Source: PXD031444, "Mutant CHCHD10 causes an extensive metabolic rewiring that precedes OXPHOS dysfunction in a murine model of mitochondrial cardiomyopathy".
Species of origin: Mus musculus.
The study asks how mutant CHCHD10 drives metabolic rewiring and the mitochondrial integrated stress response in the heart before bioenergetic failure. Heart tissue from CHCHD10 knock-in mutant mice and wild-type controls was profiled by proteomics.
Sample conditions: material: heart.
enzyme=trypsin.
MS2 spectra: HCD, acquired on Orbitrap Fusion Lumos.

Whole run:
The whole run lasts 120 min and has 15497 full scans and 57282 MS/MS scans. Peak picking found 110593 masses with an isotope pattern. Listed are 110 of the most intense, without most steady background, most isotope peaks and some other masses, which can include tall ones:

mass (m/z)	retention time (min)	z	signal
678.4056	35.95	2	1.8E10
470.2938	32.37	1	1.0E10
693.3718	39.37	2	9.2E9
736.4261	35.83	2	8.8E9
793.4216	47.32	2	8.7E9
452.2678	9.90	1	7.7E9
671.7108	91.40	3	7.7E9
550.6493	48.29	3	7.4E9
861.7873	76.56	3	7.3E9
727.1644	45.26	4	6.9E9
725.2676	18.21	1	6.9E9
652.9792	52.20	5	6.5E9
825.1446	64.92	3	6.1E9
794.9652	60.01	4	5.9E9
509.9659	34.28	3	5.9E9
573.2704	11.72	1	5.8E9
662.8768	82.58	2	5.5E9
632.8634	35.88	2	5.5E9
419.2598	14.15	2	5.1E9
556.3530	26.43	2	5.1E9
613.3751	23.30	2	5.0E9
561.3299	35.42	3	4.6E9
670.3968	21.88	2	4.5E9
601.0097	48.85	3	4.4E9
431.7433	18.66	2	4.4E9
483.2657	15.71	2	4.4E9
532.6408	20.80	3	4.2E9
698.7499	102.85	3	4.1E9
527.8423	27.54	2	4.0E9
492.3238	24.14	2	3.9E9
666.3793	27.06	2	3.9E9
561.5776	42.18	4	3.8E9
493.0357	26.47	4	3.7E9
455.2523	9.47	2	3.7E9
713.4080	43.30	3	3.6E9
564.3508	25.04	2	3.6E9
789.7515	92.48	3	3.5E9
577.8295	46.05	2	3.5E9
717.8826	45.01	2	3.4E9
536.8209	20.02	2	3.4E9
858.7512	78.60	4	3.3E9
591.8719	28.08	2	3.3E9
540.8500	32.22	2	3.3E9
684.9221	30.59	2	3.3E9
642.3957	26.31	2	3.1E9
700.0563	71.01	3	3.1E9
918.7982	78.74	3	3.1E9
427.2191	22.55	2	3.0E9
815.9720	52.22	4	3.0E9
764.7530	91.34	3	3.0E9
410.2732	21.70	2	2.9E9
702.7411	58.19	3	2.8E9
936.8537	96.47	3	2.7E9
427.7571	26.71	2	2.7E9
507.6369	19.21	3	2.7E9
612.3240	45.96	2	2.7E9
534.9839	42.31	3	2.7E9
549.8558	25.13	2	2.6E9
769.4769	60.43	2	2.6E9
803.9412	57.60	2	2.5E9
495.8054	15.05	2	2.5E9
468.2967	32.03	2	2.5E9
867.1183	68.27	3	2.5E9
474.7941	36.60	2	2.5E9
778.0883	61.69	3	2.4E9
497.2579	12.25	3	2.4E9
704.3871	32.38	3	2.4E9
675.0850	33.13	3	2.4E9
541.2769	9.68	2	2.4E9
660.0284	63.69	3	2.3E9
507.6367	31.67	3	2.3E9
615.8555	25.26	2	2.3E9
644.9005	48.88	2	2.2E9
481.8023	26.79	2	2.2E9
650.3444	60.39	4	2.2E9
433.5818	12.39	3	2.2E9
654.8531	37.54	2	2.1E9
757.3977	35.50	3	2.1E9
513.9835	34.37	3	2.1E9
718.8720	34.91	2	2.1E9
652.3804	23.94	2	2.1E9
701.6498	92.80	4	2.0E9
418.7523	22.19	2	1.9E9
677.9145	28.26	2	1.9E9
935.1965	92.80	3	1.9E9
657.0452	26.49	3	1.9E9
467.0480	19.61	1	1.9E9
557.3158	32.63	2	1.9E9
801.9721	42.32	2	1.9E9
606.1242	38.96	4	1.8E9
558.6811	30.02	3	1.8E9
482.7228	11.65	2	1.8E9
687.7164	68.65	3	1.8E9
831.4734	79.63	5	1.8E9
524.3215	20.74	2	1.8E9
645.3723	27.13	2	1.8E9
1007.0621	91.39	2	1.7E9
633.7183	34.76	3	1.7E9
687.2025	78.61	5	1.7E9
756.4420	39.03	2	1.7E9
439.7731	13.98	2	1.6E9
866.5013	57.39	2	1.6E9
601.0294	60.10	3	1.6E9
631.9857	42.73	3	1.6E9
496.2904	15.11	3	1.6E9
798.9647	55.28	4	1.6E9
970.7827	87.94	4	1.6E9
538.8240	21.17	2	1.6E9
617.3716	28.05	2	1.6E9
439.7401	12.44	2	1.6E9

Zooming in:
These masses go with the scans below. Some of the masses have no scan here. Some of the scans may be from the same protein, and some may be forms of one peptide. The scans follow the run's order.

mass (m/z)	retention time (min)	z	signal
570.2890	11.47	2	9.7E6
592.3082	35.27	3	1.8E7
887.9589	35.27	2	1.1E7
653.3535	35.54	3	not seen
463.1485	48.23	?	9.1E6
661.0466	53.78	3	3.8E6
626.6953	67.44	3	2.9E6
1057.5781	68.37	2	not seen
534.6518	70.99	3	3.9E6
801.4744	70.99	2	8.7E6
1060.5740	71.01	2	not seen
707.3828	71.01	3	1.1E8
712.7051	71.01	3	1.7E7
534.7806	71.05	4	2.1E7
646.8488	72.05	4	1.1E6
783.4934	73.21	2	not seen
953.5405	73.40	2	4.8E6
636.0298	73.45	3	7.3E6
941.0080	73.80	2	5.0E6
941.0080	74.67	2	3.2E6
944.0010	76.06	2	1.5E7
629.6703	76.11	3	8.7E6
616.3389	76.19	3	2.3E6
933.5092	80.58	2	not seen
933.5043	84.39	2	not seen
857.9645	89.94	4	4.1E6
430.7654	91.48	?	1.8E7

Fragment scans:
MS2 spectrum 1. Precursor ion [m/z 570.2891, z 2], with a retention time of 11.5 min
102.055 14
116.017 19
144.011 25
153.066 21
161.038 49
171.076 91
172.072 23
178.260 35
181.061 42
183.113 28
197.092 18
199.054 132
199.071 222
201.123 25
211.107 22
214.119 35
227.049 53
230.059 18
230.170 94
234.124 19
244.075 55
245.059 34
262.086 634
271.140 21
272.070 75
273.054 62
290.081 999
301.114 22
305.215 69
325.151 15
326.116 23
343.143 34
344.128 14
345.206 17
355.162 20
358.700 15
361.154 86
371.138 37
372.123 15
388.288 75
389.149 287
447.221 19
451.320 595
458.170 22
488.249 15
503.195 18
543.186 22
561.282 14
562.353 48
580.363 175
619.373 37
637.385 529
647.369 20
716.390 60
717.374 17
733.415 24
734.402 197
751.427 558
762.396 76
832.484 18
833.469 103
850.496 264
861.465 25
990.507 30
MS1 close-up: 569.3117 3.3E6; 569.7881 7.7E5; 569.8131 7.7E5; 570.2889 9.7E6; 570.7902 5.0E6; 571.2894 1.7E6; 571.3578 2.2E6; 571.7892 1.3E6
Best match: [Acetyl]-MNTNDAK[TMTpro]
ID confidence: very likely, 85%
Close rivals: none of these (long shot, 15%)
Fragment matches: 451.320: y_1, 751.427: y_4, 637.385: y_3, 389.149: b_3, 734.402: y_4-NH3, 361.154: a_3, 305.215: intact tag, 619.373: y_3-H2O, 371.138: b_3-H2O, 733.415: y_4-H2O, 301.114: int. NDA, 503.195: b_4, 372.123: b_3-NH3, 561.282: parent-H2O++

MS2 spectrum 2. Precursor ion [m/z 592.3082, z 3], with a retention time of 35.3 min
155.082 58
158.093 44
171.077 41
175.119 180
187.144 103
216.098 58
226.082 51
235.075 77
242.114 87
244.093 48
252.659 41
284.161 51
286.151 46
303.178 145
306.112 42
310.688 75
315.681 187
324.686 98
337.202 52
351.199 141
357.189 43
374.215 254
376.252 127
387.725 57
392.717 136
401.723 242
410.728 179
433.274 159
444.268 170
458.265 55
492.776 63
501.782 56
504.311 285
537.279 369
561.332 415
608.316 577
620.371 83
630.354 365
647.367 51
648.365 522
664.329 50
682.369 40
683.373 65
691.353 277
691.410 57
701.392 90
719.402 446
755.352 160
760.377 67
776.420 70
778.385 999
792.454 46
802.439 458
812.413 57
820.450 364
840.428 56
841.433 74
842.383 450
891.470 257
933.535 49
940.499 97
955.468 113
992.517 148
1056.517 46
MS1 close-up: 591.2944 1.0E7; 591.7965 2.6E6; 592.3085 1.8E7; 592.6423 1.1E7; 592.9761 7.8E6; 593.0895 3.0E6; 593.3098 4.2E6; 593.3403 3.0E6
Best match: [TMTpro]-AGAGSATLSM[Oxidation]AYAGAR
ID confidence: near certain, 99%
Fragment matches: 778.385: y_8-CH4SO, 608.316: y_6, 648.365: b_5, 802.439: b_7-H2O, 842.383: y_8, 719.402: b_6, 561.332: b_4, 537.279: y_5, 630.354: b_5-H2O, 820.450: b_7, 504.311: b_3, 691.353: y_7-CH4SO, 891.470: y_9-CH4SO, 374.215: y_4, 175.119: y_1, 755.352: y_7, 433.274: b_2, 992.517: y_10-CH4SO, 303.178: y_3, 376.252: b_1, 955.468: y_9, 701.392: b_6-H2O, 620.371: a_5, 235.075: int. SM[Oxidation], 216.098: int. AGS, 691.410: a_6, 933.535: b_8, 792.454: a_7, 286.151: y_3-NH3, 1056.517: y_10, 158.093: y_1-NH3, 357.189: y_4-NH3, 306.112: int. SM[Oxidation]A

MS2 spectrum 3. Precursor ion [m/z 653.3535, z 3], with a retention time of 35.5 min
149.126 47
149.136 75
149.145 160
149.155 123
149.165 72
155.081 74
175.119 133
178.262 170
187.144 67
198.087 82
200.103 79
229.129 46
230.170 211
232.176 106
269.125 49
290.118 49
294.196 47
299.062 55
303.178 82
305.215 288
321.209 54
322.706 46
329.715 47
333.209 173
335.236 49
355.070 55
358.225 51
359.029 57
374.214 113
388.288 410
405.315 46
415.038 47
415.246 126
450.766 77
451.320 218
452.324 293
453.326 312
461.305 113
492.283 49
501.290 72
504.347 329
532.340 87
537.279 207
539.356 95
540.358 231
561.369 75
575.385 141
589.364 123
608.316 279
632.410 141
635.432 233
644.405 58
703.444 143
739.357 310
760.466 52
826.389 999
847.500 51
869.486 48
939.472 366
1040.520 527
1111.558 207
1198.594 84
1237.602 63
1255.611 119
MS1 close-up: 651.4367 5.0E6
Relative to scan 2, this peptide measures about 183.14 Da heavier. Recurring here: scan 2's y_1, y_3, y_4, y_5 and y_6.
Best match: AK[TMTpro]AGAGSATLSMAYAGAR
ID confidence: near certain, 99%
Fragment matches: 826.389: y_8, 1040.520: y_10, 939.472: y_9, 504.347: b_2, 739.357: y_7, 305.215: intact tag, 608.316: y_6, 1111.558: y_11, 537.279: y_5, 703.444: b_5, 575.385: b_3, 632.410: b_4, 175.119: y_1, 415.246: b_7-H2O++, 1255.611: y_13, 374.214: y_4, 1198.594: y_12, 303.178: y_3, 200.103: int. AGA, 450.766: b_8-H2O++, 561.369: int. K[TMTpro]AG, 501.290: b_9-H2O++, 1237.602: y_13-H2O, 760.466: b_6, 847.500: b_7, 290.118: int. SMA, 229.129: y_2-NH3

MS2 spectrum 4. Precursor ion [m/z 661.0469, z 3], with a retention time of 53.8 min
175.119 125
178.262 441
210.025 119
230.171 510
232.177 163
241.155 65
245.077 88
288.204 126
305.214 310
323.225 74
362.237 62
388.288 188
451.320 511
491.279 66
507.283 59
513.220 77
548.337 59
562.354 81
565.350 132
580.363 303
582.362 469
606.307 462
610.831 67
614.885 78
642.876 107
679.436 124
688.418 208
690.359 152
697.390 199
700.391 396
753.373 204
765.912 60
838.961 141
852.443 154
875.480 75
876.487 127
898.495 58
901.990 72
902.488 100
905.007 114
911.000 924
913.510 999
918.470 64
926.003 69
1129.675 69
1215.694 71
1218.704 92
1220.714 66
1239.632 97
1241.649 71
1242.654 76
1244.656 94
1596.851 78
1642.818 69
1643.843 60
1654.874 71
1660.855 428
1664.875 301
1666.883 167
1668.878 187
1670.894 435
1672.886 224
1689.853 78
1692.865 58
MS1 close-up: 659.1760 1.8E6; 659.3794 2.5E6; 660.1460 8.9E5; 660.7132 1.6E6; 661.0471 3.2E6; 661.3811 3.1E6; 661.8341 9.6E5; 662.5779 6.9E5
Best match: [TMTpro]-GEDFVK[TMTpro]N[Deamidated]MK[TMTpro]
ID confidence: near certain, 99%
Fragment matches: 451.320: y_1, 582.362: y_2, 606.307: b_3, 700.391: b_7++, 305.214: intact tag, 688.418: y_6++, 753.373: b_4, 697.390: y_3, 852.443: b_5, 565.350: y_4++, 642.876: b_6++, 614.885: y_5++, 491.279: b_2, 362.237: b_1, 765.912: b_8++

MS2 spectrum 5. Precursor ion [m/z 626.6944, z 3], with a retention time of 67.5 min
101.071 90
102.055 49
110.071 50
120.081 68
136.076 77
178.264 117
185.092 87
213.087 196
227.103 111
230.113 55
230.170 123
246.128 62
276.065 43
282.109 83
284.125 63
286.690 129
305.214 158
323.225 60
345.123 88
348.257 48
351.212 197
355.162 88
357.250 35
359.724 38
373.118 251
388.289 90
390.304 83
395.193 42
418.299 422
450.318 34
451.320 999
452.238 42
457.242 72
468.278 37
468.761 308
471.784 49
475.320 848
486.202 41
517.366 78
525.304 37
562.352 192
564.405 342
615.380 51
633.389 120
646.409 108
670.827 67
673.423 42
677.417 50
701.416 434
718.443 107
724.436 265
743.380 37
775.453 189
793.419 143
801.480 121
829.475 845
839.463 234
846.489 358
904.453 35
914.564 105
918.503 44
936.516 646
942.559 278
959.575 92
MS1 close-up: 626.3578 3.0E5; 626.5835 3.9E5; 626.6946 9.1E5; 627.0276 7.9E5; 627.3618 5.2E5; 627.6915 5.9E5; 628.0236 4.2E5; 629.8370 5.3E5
Best match: [TMTpro]-LGPEQLPDC[Carbamidomethyl]LK[TMTpro]
ID confidence: near certain, 99%
Fragment matches: 451.320: y_1, 475.320: b_2, 829.475: b_5, 936.516: y_5, 701.416: b_4, 418.299: b_1, 564.405: y_2, 468.761: y_5++, 942.559: b_6, 724.436: y_3, 373.118: int. PDC[Carbamidomethyl], 839.463: y_4, 213.087: int. PD, 305.214: intact tag, 801.480: a_5, 227.103: int. PE, 914.564: a_6, 101.071: immonium Q, 355.162: int. PEQ, 185.092: int. PD-CO, 390.304: a_1, 284.125: int. GPE, 102.055: immonium E, 918.503: y_5-H2O, 276.065: int. DC[Carbamidomethyl], 673.423: a_4, 486.202: int. LPDC[Carbamidomethyl], 525.304: y_6++

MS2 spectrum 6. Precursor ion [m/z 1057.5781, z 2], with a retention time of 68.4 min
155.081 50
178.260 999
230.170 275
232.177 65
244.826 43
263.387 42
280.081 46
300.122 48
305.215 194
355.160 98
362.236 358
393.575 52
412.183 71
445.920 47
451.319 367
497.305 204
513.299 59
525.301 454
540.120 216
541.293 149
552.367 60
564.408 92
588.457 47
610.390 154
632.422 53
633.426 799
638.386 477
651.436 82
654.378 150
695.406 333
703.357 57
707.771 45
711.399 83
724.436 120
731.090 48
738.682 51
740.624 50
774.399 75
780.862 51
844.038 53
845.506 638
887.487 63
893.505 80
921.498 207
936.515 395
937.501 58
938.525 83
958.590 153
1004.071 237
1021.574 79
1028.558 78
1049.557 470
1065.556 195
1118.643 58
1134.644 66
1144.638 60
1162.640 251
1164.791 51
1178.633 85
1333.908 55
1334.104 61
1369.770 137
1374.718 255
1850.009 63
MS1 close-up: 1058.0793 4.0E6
Relative to scan 5, the neutral mass is about 236.08 Da heavier. The peaks in common include that scan's y_1, y_2, y_3 and y_5. Moved by the same mass: that scan's b_4 to 937.501 (b_6 here), b_5 to 1065.556 (b_7 here), b_6 to 1178.633 (b_8 here).
Best match: [TMTpro]-GYLGP[Oxidation]EQLPDC[Carbamidomethyl]LK[TMTpro]
ID confidence: toss-up, 60%
Close rivals: [TMTpro]-GYLGPEQLP[Oxidation]DC[Carbamidomethyl]LK[TMTpro] (long shot, 5%); none of these (long shot, 35%)
The peaks do not settle the modification site.
Fragment matches (first sequence): 638.386: b_3, 525.301: b_2, 936.515: y_5, 451.319: y_1, 362.236: b_1, 695.406: b_4, 497.305: a_2, 1065.556: b_7, 305.215: intact tag, 610.390: a_3, 724.436: y_3, 564.408: y_2, 1178.633: b_8, 937.501: b_6, 300.122: int. GP[Oxidation]E

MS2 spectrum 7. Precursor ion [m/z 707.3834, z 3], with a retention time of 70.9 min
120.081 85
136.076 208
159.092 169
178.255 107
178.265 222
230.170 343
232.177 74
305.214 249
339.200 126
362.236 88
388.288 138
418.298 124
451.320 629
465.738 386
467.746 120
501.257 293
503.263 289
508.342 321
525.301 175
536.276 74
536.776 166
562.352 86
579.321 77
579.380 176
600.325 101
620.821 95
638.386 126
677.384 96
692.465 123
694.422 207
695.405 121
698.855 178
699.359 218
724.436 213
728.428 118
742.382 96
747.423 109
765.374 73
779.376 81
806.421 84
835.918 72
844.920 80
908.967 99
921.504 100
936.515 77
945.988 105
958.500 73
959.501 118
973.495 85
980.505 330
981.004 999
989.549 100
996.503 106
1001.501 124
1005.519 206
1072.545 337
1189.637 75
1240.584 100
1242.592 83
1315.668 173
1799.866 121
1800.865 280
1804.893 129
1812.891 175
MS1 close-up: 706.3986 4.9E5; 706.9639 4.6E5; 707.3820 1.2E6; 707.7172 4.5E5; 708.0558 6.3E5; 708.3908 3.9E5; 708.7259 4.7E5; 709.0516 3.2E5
Best match: unidentified

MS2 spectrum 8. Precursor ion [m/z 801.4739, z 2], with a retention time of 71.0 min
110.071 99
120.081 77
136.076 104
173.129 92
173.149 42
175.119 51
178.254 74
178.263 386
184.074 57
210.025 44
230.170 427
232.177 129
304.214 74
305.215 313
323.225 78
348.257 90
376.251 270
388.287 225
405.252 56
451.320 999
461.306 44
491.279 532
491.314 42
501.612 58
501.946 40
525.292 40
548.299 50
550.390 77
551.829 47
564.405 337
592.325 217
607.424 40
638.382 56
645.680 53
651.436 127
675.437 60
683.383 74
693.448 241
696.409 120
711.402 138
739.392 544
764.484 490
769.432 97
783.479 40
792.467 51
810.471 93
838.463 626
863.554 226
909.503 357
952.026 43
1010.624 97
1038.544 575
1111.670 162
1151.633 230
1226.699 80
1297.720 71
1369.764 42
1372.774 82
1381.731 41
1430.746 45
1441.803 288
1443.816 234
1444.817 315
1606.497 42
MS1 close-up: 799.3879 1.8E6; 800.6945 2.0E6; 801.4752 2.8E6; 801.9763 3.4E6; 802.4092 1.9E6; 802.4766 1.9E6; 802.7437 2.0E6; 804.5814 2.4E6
Best match: [TMTpro]-AN[Deamidated]TFVAELK[TMTpro]
ID confidence: near certain, 99%
Fragment matches: 451.320: y_1, 838.463: b_5, 1038.544: b_7, 739.392: b_4, 491.279: b_2, 764.484: y_4, 909.503: b_6, 564.405: y_2, 305.215: intact tag, 376.251: b_1, 693.448: y_3, 1151.633: b_8, 863.554: y_5, 592.325: b_3, 1111.670: y_7, 711.402: a_4, 1010.624: y_6, 810.471: a_5, 348.257: a_1, 1226.699: y_8, 120.081: immonium F, 675.437: y_3-H2O, 792.467: parent-H2O++

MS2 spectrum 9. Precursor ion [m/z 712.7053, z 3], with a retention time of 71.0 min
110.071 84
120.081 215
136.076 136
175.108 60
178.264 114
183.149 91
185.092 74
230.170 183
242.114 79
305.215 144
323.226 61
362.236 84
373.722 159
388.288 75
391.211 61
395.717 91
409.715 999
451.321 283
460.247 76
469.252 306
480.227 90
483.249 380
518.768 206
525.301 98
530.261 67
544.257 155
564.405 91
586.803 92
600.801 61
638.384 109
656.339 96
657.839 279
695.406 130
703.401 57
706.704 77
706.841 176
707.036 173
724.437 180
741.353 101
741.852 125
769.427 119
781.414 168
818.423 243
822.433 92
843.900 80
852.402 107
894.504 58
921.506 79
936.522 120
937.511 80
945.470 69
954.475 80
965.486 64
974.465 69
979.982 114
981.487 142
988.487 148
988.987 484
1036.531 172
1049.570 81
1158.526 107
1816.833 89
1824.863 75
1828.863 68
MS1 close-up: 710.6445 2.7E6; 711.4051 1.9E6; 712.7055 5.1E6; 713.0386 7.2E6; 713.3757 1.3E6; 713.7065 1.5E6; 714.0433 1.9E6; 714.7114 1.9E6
Best match: none found

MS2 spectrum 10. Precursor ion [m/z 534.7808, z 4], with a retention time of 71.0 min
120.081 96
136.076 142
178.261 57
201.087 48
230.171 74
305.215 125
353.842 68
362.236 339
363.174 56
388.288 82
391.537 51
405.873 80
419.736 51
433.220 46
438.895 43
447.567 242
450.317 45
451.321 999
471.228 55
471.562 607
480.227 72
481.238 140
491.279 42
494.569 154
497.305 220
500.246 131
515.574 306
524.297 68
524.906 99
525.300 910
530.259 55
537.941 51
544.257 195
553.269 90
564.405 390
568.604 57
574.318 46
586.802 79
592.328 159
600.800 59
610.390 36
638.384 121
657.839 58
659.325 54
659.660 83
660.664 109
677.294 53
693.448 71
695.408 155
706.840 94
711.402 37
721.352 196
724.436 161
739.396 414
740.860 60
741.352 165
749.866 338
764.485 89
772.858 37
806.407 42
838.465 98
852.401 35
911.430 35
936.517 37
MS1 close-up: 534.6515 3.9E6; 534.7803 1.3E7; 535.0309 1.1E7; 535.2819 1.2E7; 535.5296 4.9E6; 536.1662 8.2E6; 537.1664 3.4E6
Compared with scan 5, this peptide measures about 258.03 Da heavier. Shared peaks include scan 5's y_1, y_2, y_3 and y_5.
Best match: [TMTpro]-GYLGPEQLPDC[Carbamidomethyl]LK[TMTpro] + a calcium ion in place of two protons (+37.947 Da) (site open)
ID confidence: very likely, 90%
Fragment matches: 451.321: y_1, 525.300: b_2, 564.405: y_2, 362.236: b_1, 749.866: y_10++, 497.305: a_2, 721.352: y_9++, 741.352: y_10-NH3++, 724.436: y_3, 695.408: b_4, 136.076: immonium Y, 305.215: intact tag, 638.384: b_3, 740.860: y_10-H2O++, 806.407: y_11++, 936.517: y_5, 610.390: a_3

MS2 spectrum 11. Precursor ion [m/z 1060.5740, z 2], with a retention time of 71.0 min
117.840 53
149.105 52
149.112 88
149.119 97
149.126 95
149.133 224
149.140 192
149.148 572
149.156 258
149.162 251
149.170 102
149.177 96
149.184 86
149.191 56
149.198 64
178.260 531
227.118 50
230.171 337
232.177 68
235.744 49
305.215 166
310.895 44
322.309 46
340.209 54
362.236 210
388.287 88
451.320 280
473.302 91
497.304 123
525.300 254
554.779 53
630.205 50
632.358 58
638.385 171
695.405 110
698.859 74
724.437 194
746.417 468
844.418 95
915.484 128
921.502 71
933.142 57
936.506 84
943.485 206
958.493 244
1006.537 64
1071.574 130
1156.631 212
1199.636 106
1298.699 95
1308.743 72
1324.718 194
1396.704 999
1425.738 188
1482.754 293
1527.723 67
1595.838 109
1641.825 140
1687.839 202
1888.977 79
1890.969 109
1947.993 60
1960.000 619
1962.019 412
Compared with scan 10, the neutral mass is about 15.96 Da lighter. Shared peaks include that scan's b_1, b_2, b_3, b_4, y_1 and y_3.
Best match: [TMTpro]-GYLGPEQLPDC[Carbamidomethyl]LK[TMTpro], carrying a sodium ion in place of a proton (+21.982 Da) at an undetermined site
ID confidence: very likely, 90%
Fragment matches: 1396.704: b_10, 1482.754: y_10, 451.320: y_1, 525.300: b_2, 958.493: y_5, 362.236: b_1, 724.437: y_3, 1425.738: y_9, 638.385: b_3, 305.215: intact tag, 1071.574: y_6, 497.304: a_2, 695.405: b_4, 1595.838: y_11, 1199.636: y_7, 844.418: y_4-NH3, 921.502: b_6

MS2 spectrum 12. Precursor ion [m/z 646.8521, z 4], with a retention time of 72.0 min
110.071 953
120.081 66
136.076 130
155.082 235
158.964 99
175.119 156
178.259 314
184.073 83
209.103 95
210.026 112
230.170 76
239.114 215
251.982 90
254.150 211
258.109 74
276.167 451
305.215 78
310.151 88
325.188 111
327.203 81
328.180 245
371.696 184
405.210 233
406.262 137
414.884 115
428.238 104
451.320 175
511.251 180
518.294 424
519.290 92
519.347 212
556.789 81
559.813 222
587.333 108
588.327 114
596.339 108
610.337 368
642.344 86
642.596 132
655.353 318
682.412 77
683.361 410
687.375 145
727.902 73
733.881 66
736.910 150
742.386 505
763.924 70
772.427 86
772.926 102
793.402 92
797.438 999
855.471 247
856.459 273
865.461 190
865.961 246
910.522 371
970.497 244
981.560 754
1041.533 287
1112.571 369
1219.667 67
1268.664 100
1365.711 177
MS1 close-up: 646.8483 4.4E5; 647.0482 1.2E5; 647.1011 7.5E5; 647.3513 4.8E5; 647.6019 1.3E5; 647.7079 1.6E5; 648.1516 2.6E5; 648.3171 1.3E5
Best match: [TMTpro]-TLYDIAHTPGVAADLSHIETR
ID confidence: near certain, 99%
Fragment matches: 797.438: b_4, 110.071: immonium H, 981.560: b_6, 742.386: y_6, 276.167: y_2, 518.294: y_4, 683.361: y_13++, 910.522: b_5, 1112.571: y_10, 610.337: b_8++, 655.353: y_5, 1041.533: y_9, 856.459: b_14-H2O++, 855.471: y_7, 865.961: b_14++ iso1, 328.180: y_5++, 970.497: y_8, 155.082: int. PG, 405.210: y_3, 559.813: b_7++, 239.114: int. HT, 519.347: b_2, 254.150: int. PGV, 865.461: b_14++, 371.696: y_6++, 511.251: int. PGVAAD, 1365.711: y_13, 175.119: y_1, 736.910: b_11++, 687.375: b_10++, 406.262: b_1, 642.596: parent-NH3++++, 136.076: immonium Y, 325.188: int. PGVA, 428.238: y_7++, 772.926: b_12++ iso1, 1268.664: y_12, 209.103: int. AH, 793.402: y_15-H2O++, 310.151: int. AHT, 772.427: b_12++, 642.344: parent-H2O++++, 556.789: y_10++, 305.215: intact tag, 682.412: b_3, 258.109: int. AAD, 727.902: b_11-H2O++, 1219.667: b_8, 733.881: y_14++

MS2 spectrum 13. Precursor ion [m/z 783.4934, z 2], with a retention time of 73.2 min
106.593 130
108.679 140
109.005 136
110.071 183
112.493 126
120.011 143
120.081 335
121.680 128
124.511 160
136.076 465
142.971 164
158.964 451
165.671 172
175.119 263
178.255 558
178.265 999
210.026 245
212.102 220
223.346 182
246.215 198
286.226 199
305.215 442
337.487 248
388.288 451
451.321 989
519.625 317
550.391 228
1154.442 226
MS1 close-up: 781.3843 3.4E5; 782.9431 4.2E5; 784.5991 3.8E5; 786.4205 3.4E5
Best match: unidentified

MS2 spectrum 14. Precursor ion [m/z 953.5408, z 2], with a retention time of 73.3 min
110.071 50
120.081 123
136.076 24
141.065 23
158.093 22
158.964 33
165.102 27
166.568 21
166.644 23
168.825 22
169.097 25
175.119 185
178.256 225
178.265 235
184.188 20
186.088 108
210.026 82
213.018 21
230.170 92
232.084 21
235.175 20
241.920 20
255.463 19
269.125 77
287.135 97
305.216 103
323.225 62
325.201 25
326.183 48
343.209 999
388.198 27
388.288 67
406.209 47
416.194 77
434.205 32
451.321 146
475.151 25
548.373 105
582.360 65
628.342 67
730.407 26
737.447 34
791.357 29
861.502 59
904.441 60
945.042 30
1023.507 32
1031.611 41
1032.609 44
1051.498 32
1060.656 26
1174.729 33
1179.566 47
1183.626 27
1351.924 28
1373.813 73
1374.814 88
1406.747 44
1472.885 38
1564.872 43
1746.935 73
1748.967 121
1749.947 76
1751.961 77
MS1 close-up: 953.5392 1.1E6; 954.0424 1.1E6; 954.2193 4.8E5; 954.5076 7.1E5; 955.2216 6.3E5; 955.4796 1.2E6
Best match: ANTFVAELK[TMTpro]GLDPAR
ID confidence: near certain, 99%
Fragment matches: 343.209: y_3, 175.119: y_1, 120.081: immonium F, 186.088: b_2, 305.216: intact tag, 287.135: b_3, 1374.814: y_10 iso1, 269.125: b_3-H2O, 416.194: b_4-H2O, 1373.813: y_10, 628.342: y_6, 326.183: y_3-NH3, 406.209: a_4, 1472.885: y_11, 434.205: b_4, 169.097: int. PA, 325.201: y_3-H2O, 158.093: a_2

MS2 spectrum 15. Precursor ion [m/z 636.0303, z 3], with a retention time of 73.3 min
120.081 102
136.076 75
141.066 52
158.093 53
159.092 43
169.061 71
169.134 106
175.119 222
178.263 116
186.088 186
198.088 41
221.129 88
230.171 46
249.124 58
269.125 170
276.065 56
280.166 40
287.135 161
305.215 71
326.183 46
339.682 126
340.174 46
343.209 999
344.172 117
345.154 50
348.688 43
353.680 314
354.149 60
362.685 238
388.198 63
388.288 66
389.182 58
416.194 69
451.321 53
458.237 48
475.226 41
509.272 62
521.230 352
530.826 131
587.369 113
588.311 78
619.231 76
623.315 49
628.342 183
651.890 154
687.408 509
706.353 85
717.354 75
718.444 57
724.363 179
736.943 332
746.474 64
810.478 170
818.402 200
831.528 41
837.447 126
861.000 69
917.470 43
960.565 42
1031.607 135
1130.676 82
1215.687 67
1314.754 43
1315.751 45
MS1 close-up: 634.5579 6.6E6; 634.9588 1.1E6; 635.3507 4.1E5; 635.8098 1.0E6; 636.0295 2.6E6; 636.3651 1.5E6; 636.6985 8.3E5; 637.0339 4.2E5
The same neutral mass as scan 14, at another charge and at about the same time. Shared peaks include scan 14's b_2, b_3, y_1, y_3 and y_6.
Best match: ANTFVAELK[TMTpro]GLDPAR
ID confidence: near certain, 99%
Fragment matches: 343.209: y_3, 687.408: y_10++, 736.943: y_11++, 175.119: y_1, 186.088: b_2, 628.342: y_6, 810.478: y_12++, 269.125: b_3-H2O, 287.135: b_3, 651.890: y_9++, 530.826: y_7++, 587.369: y_8++, 120.081: immonium F, 221.129: int. TF-CO, 169.061: b_2-NH3, 305.215: intact tag, 416.194: b_4-H2O, 861.000: y_13++, 746.474: int. AELK[TMTpro], 249.124: int. TF, 718.444: int. K[TMTpro]GLD, 158.093: a_2, 458.237: y_4, 326.183: y_3-NH3

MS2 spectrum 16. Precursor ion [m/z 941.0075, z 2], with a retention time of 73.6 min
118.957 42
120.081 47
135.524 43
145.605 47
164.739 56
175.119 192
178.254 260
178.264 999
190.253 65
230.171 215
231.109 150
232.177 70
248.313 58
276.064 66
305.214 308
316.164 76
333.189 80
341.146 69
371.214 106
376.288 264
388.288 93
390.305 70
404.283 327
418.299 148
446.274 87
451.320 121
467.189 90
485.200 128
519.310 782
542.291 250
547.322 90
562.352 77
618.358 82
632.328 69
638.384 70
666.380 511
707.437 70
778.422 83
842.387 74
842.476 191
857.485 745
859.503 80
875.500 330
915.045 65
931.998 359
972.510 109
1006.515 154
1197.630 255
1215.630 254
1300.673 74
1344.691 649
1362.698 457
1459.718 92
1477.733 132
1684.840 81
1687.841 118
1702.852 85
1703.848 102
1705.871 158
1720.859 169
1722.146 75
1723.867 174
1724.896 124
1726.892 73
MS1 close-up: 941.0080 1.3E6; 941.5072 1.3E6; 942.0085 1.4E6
Best match: [TMTpro]-VDFP[Oxidation]QDQLATLTGR
ID confidence: toss-up, 40%
Close rivals: none of these (toss-up, 60%)
Fragment matches: 519.310: b_2, 1344.691: y_12-H2O, 666.380: b_3, 1362.698: y_12, 931.998: parent-H2O++, 404.283: b_1, 305.214: intact tag, 376.288: a_1, 1197.630: y_11-H2O, 1215.630: y_11, 175.119: y_1, 842.476: y_8-NH3, 1477.733: y_13, 485.200: int. P[Oxidation]QDQ, 1459.718: y_13-H2O, 547.322: y_5, 446.274: y_4, 618.358: y_6, 859.503: y_8, 333.189: y_3, 316.164: y_3-NH3, 638.384: a_3, 120.081: immonium F

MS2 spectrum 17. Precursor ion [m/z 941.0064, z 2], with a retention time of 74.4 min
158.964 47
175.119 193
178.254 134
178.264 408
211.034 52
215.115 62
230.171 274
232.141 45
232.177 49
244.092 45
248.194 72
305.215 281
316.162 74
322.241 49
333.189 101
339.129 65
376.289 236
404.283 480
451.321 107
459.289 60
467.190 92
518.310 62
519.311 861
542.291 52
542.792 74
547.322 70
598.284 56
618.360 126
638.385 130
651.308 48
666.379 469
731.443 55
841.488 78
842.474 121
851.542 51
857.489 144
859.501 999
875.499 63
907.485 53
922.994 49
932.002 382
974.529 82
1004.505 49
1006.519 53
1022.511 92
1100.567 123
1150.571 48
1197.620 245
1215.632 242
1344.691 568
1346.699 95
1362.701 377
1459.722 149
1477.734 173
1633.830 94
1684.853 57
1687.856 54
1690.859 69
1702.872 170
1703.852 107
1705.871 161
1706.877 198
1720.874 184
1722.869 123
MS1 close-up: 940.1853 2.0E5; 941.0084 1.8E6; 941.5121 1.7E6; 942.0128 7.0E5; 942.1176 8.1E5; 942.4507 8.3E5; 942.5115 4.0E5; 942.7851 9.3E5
Best match: [TMTpro]-VDFP[Oxidation]QDQLATLTGR
ID confidence: likely, 70%
Close rivals: none of these (long shot, 30%)
Fragment matches: 859.501: y_8, 519.311: b_2, 1344.691: y_12-H2O, 404.283: b_1, 666.379: b_3, 932.002: parent-H2O++, 1362.701: y_12, 305.215: intact tag, 1197.620: y_11-H2O, 1215.632: y_11, 376.289: a_1, 175.119: y_1, 1477.734: y_13, 1459.722: y_13-H2O, 638.385: a_3, 618.360: y_6, 842.474: y_8-NH3, 333.189: y_3, 1022.511: b_6, 974.529: y_9, 841.488: y_8-H2O, 316.162: y_3-NH3, 542.792: y_10-H2O++, 547.322: y_5, 215.115: y_2-NH3, 598.284: int. P[Oxidation]QDQL, 731.443: y_7, 907.485: b_5, 1004.505: b_6-H2O, 1150.571: b_7, 232.141: y_2, 244.092: int. QD

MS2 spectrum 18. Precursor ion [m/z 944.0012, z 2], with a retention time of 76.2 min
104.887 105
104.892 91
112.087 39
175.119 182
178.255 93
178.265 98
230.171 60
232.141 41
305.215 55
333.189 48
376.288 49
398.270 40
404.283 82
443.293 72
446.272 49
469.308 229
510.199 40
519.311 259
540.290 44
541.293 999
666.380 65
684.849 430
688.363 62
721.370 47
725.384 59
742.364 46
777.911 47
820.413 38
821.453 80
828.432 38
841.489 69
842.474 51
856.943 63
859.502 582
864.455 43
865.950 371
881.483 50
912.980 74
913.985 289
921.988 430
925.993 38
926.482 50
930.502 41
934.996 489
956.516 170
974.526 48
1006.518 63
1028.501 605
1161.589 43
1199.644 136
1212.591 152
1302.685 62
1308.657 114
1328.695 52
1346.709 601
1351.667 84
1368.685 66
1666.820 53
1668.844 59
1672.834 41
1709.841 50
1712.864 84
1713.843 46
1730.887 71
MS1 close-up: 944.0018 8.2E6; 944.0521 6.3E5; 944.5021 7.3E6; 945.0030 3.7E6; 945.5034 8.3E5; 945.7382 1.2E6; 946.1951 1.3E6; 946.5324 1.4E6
Best match: [TMTpro]-VDFPQDQLATLTGR plus a sodium ion in place of a proton (+21.982 Da), site not determined
ID confidence: very likely, 90%
Fragment matches: 541.293: b_2, 1028.501: b_6, 1346.709: y_12, 859.502: y_8, 934.996: parent-H2O++, 175.119: y_1, 956.516: y_9-H2O, 1199.644: y_11, 404.283: b_1, 841.489: y_8-H2O, 688.363: b_3, 305.215: intact tag, 1328.695: y_12-H2O, 842.474: y_8-NH3, 376.288: a_1, 446.272: y_4, 333.189: y_3, 974.526: y_9, 742.364: y_13++, 232.141: y_2, 510.199: int. D[Cation:Na]FPQ, 112.087: immonium R-NH3

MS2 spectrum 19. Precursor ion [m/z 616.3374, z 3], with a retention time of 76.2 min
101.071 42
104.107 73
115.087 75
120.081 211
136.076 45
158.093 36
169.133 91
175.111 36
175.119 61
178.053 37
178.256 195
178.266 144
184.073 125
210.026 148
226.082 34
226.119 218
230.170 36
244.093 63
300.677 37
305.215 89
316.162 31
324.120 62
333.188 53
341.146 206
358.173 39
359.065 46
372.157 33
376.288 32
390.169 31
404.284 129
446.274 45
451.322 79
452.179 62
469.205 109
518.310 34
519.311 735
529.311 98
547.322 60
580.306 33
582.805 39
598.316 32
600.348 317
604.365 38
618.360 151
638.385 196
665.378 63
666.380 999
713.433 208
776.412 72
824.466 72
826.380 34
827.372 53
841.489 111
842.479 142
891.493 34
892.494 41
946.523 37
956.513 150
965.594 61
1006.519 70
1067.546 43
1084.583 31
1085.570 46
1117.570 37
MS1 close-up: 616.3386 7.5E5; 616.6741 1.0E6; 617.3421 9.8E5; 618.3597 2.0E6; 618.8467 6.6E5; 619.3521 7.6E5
Best match: no reliable match

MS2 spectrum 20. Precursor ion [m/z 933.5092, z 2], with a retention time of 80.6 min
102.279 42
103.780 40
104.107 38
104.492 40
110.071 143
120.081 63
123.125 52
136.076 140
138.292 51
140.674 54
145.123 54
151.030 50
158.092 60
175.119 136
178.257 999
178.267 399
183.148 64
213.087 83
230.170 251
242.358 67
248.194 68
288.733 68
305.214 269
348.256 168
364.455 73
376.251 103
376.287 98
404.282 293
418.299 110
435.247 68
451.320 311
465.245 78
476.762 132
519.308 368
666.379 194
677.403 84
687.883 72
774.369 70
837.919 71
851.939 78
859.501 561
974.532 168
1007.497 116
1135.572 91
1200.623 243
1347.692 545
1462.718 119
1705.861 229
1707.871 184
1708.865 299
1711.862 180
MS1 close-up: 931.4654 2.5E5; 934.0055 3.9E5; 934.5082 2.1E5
Relative to scan 18, the neutral mass is about 20.98 Da lighter. The peaks in common include that scan's b_1, y_1, y_8 and y_9. Moved by the same mass: that scan's b_6 to 1007.497.
Best match: [TMTpro]-VDFPQ[Deamidated]DQLATLTGR
ID confidence: very likely, 90%
Fragment matches: 859.501: y_8, 1347.692: y_12, 519.308: b_2, 404.282: b_1, 305.214: intact tag, 1200.623: y_11, 666.379: b_3, 974.532: y_9, 175.119: y_1, 1462.718: y_13, 1007.497: b_6, 376.287: a_1, 120.081: immonium F, 158.092: y_1-NH3

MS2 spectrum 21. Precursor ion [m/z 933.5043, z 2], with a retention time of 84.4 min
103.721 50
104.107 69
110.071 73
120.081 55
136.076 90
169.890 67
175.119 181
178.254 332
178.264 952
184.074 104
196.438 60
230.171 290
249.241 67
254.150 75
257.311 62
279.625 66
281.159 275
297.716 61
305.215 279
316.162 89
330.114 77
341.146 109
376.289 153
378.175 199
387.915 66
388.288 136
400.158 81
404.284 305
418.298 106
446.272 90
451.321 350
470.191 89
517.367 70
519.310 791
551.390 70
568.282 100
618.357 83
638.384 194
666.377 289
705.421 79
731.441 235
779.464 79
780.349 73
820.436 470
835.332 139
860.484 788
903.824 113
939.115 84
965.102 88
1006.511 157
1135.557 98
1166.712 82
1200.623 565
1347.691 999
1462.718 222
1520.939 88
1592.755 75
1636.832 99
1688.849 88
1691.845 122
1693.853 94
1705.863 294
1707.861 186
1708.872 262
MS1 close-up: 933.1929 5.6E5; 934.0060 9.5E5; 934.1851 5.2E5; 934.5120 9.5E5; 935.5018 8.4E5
The same precursor as scan 20, but 4 min later. A modification may sit on another residue here, which would move the fragments between the two sites. Shared peaks include scan 20's b_1, b_2, b_3, y_1, y_11, y_12 and y_13.
Best match: [TMTpro]-VDFPQDQ[Deamidated]LATLTGR
ID confidence: near certain, 99%
Fragment matches: 1347.691: y_12, 519.310: b_2, 860.484: y_8, 1200.623: y_11, 404.284: b_1, 666.377: b_3, 305.215: intact tag, 731.441: y_7, 1462.718: y_13, 638.384: a_3, 175.119: y_1, 1006.511: b_6, 376.289: a_1, 341.146: int. PQD, 1135.557: b_7, 446.272: y_4, 470.191: int. PQDQ[Deamidated], 316.162: y_3-NH3, 618.357: y_6, 120.081: immonium F

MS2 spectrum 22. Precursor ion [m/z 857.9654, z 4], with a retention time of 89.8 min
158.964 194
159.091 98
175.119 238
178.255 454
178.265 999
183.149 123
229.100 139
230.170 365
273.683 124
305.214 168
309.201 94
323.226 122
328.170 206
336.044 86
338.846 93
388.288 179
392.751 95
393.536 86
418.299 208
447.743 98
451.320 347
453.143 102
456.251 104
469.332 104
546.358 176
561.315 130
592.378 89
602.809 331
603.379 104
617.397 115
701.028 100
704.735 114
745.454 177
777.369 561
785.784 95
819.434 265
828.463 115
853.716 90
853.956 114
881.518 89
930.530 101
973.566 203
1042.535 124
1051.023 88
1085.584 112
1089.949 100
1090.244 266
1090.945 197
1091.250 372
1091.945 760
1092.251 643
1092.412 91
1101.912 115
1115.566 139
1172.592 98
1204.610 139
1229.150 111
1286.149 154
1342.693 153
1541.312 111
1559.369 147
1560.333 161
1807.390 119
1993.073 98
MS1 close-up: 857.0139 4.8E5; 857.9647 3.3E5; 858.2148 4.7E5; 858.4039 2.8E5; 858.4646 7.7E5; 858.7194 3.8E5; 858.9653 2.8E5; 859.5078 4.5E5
Best match: [TMTpro]-LQAQLDLIEK[TMTpro]DYADRETQELWSR
ID confidence: near certain, 99%
Fragment matches: 777.369: y_12++, 602.809: y_9++, 819.434: y_17+++, 175.119: y_1, 418.299: b_1, 973.566: b_6, 745.454: b_4, 546.358: b_2, 305.214: intact tag, 1286.149: y_18++, 1342.693: y_19++, 1115.566: y_15++, 1204.610: y_9, 561.315: y_4, 617.397: b_3, 1085.584: b_22+++, 701.028: y_14+++, 159.091: immonium W, 853.716: parent-NH3++++

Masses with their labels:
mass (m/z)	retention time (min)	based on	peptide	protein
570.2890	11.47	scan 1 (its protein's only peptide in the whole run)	[Acetyl]-MNTNDAK[TMTpro]	Ak5 (rests on one peptide)
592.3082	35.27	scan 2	[TMTpro]-AGAGSATLSM[Oxidation]AYAGAR	Mdh2
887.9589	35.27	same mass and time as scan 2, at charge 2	[TMTpro]-AGAGSATLSM[Oxidation]AYAGAR	Mdh2
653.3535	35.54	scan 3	AK[TMTpro]AGAGSATLSMAYAGAR	Mdh2
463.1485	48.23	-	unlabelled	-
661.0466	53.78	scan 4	[TMTpro]-GEDFVK[TMTpro]N[Deamidated]MK[TMTpro]	Mdh2
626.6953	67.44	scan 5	[TMTpro]-LGPEQLPDC[Carbamidomethyl]LK[TMTpro]	Mdh2
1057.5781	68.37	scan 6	[TMTpro]-GYLGP[Oxidation]EQLPDC[Carbamidomethyl]LK[TMTpro] (uncertain)	Mdh2, if the peptide is right
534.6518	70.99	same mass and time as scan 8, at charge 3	[TMTpro]-AN[Deamidated]TFVAELK[TMTpro]	Mdh2
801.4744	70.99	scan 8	[TMTpro]-AN[Deamidated]TFVAELK[TMTpro]	Mdh2
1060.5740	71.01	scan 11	[TMTpro]-GYLGPEQLPDC[Carbamidomethyl]LK[TMTpro] + a sodium ion in place of a proton (+21.982 Da) (site open)	Mdh2
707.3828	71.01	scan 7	unlabelled	-
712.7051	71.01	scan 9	unlabelled	-
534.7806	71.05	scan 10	[TMTpro]-GYLGPEQLPDC[Carbamidomethyl]LK[TMTpro] + a calcium ion in place of two protons (+37.947 Da) (site open)	Mdh2
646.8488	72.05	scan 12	[TMTpro]-TLYDIAHTPGVAADLSHIETR	Mdh2
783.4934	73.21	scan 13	unlabelled	-
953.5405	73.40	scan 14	ANTFVAELK[TMTpro]GLDPAR	Mdh2
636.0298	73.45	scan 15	ANTFVAELK[TMTpro]GLDPAR	Mdh2
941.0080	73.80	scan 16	[TMTpro]-VDFP[Oxidation]QDQLATLTGR (only a guess)	Mdh2, if the peptide is right
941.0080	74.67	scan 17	[TMTpro]-VDFP[Oxidation]QDQLATLTGR (uncertain)	Mdh2, if the peptide is right
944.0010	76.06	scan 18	[TMTpro]-VDFPQDQLATLTGR with a sodium ion in place of a proton (+21.982 Da) (unlocalised)	Mdh2
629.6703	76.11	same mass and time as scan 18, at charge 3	[TMTpro]-VDFPQDQLATLTGR and a sodium ion in place of a proton (+21.982 Da), position not fixed by the fragments	Mdh2
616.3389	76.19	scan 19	unlabelled	-
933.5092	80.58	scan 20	[TMTpro]-VDFPQ[Deamidated]DQLATLTGR	Mdh2
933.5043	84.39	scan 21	[TMTpro]-VDFPQDQ[Deamidated]LATLTGR	Mdh2
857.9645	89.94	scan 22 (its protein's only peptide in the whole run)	[TMTpro]-LQAQLDLIEK[TMTpro]DYADRETQELWSR	Fn3k (rests on one peptide)
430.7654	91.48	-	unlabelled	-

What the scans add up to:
- Scans 2, 3, 4, 5, 8, 10, 11, 12, 14, 15, 18, 20 and 21: 9 peptides of Malate dehydrogenase, mitochondrial (Mdh2, P08249). These scans cover residues 54-74, 79-91, 177-191, 216-229, 240-257 and 330-338 of its 338 residues. Scans 6, 16 and 17 may belong here too.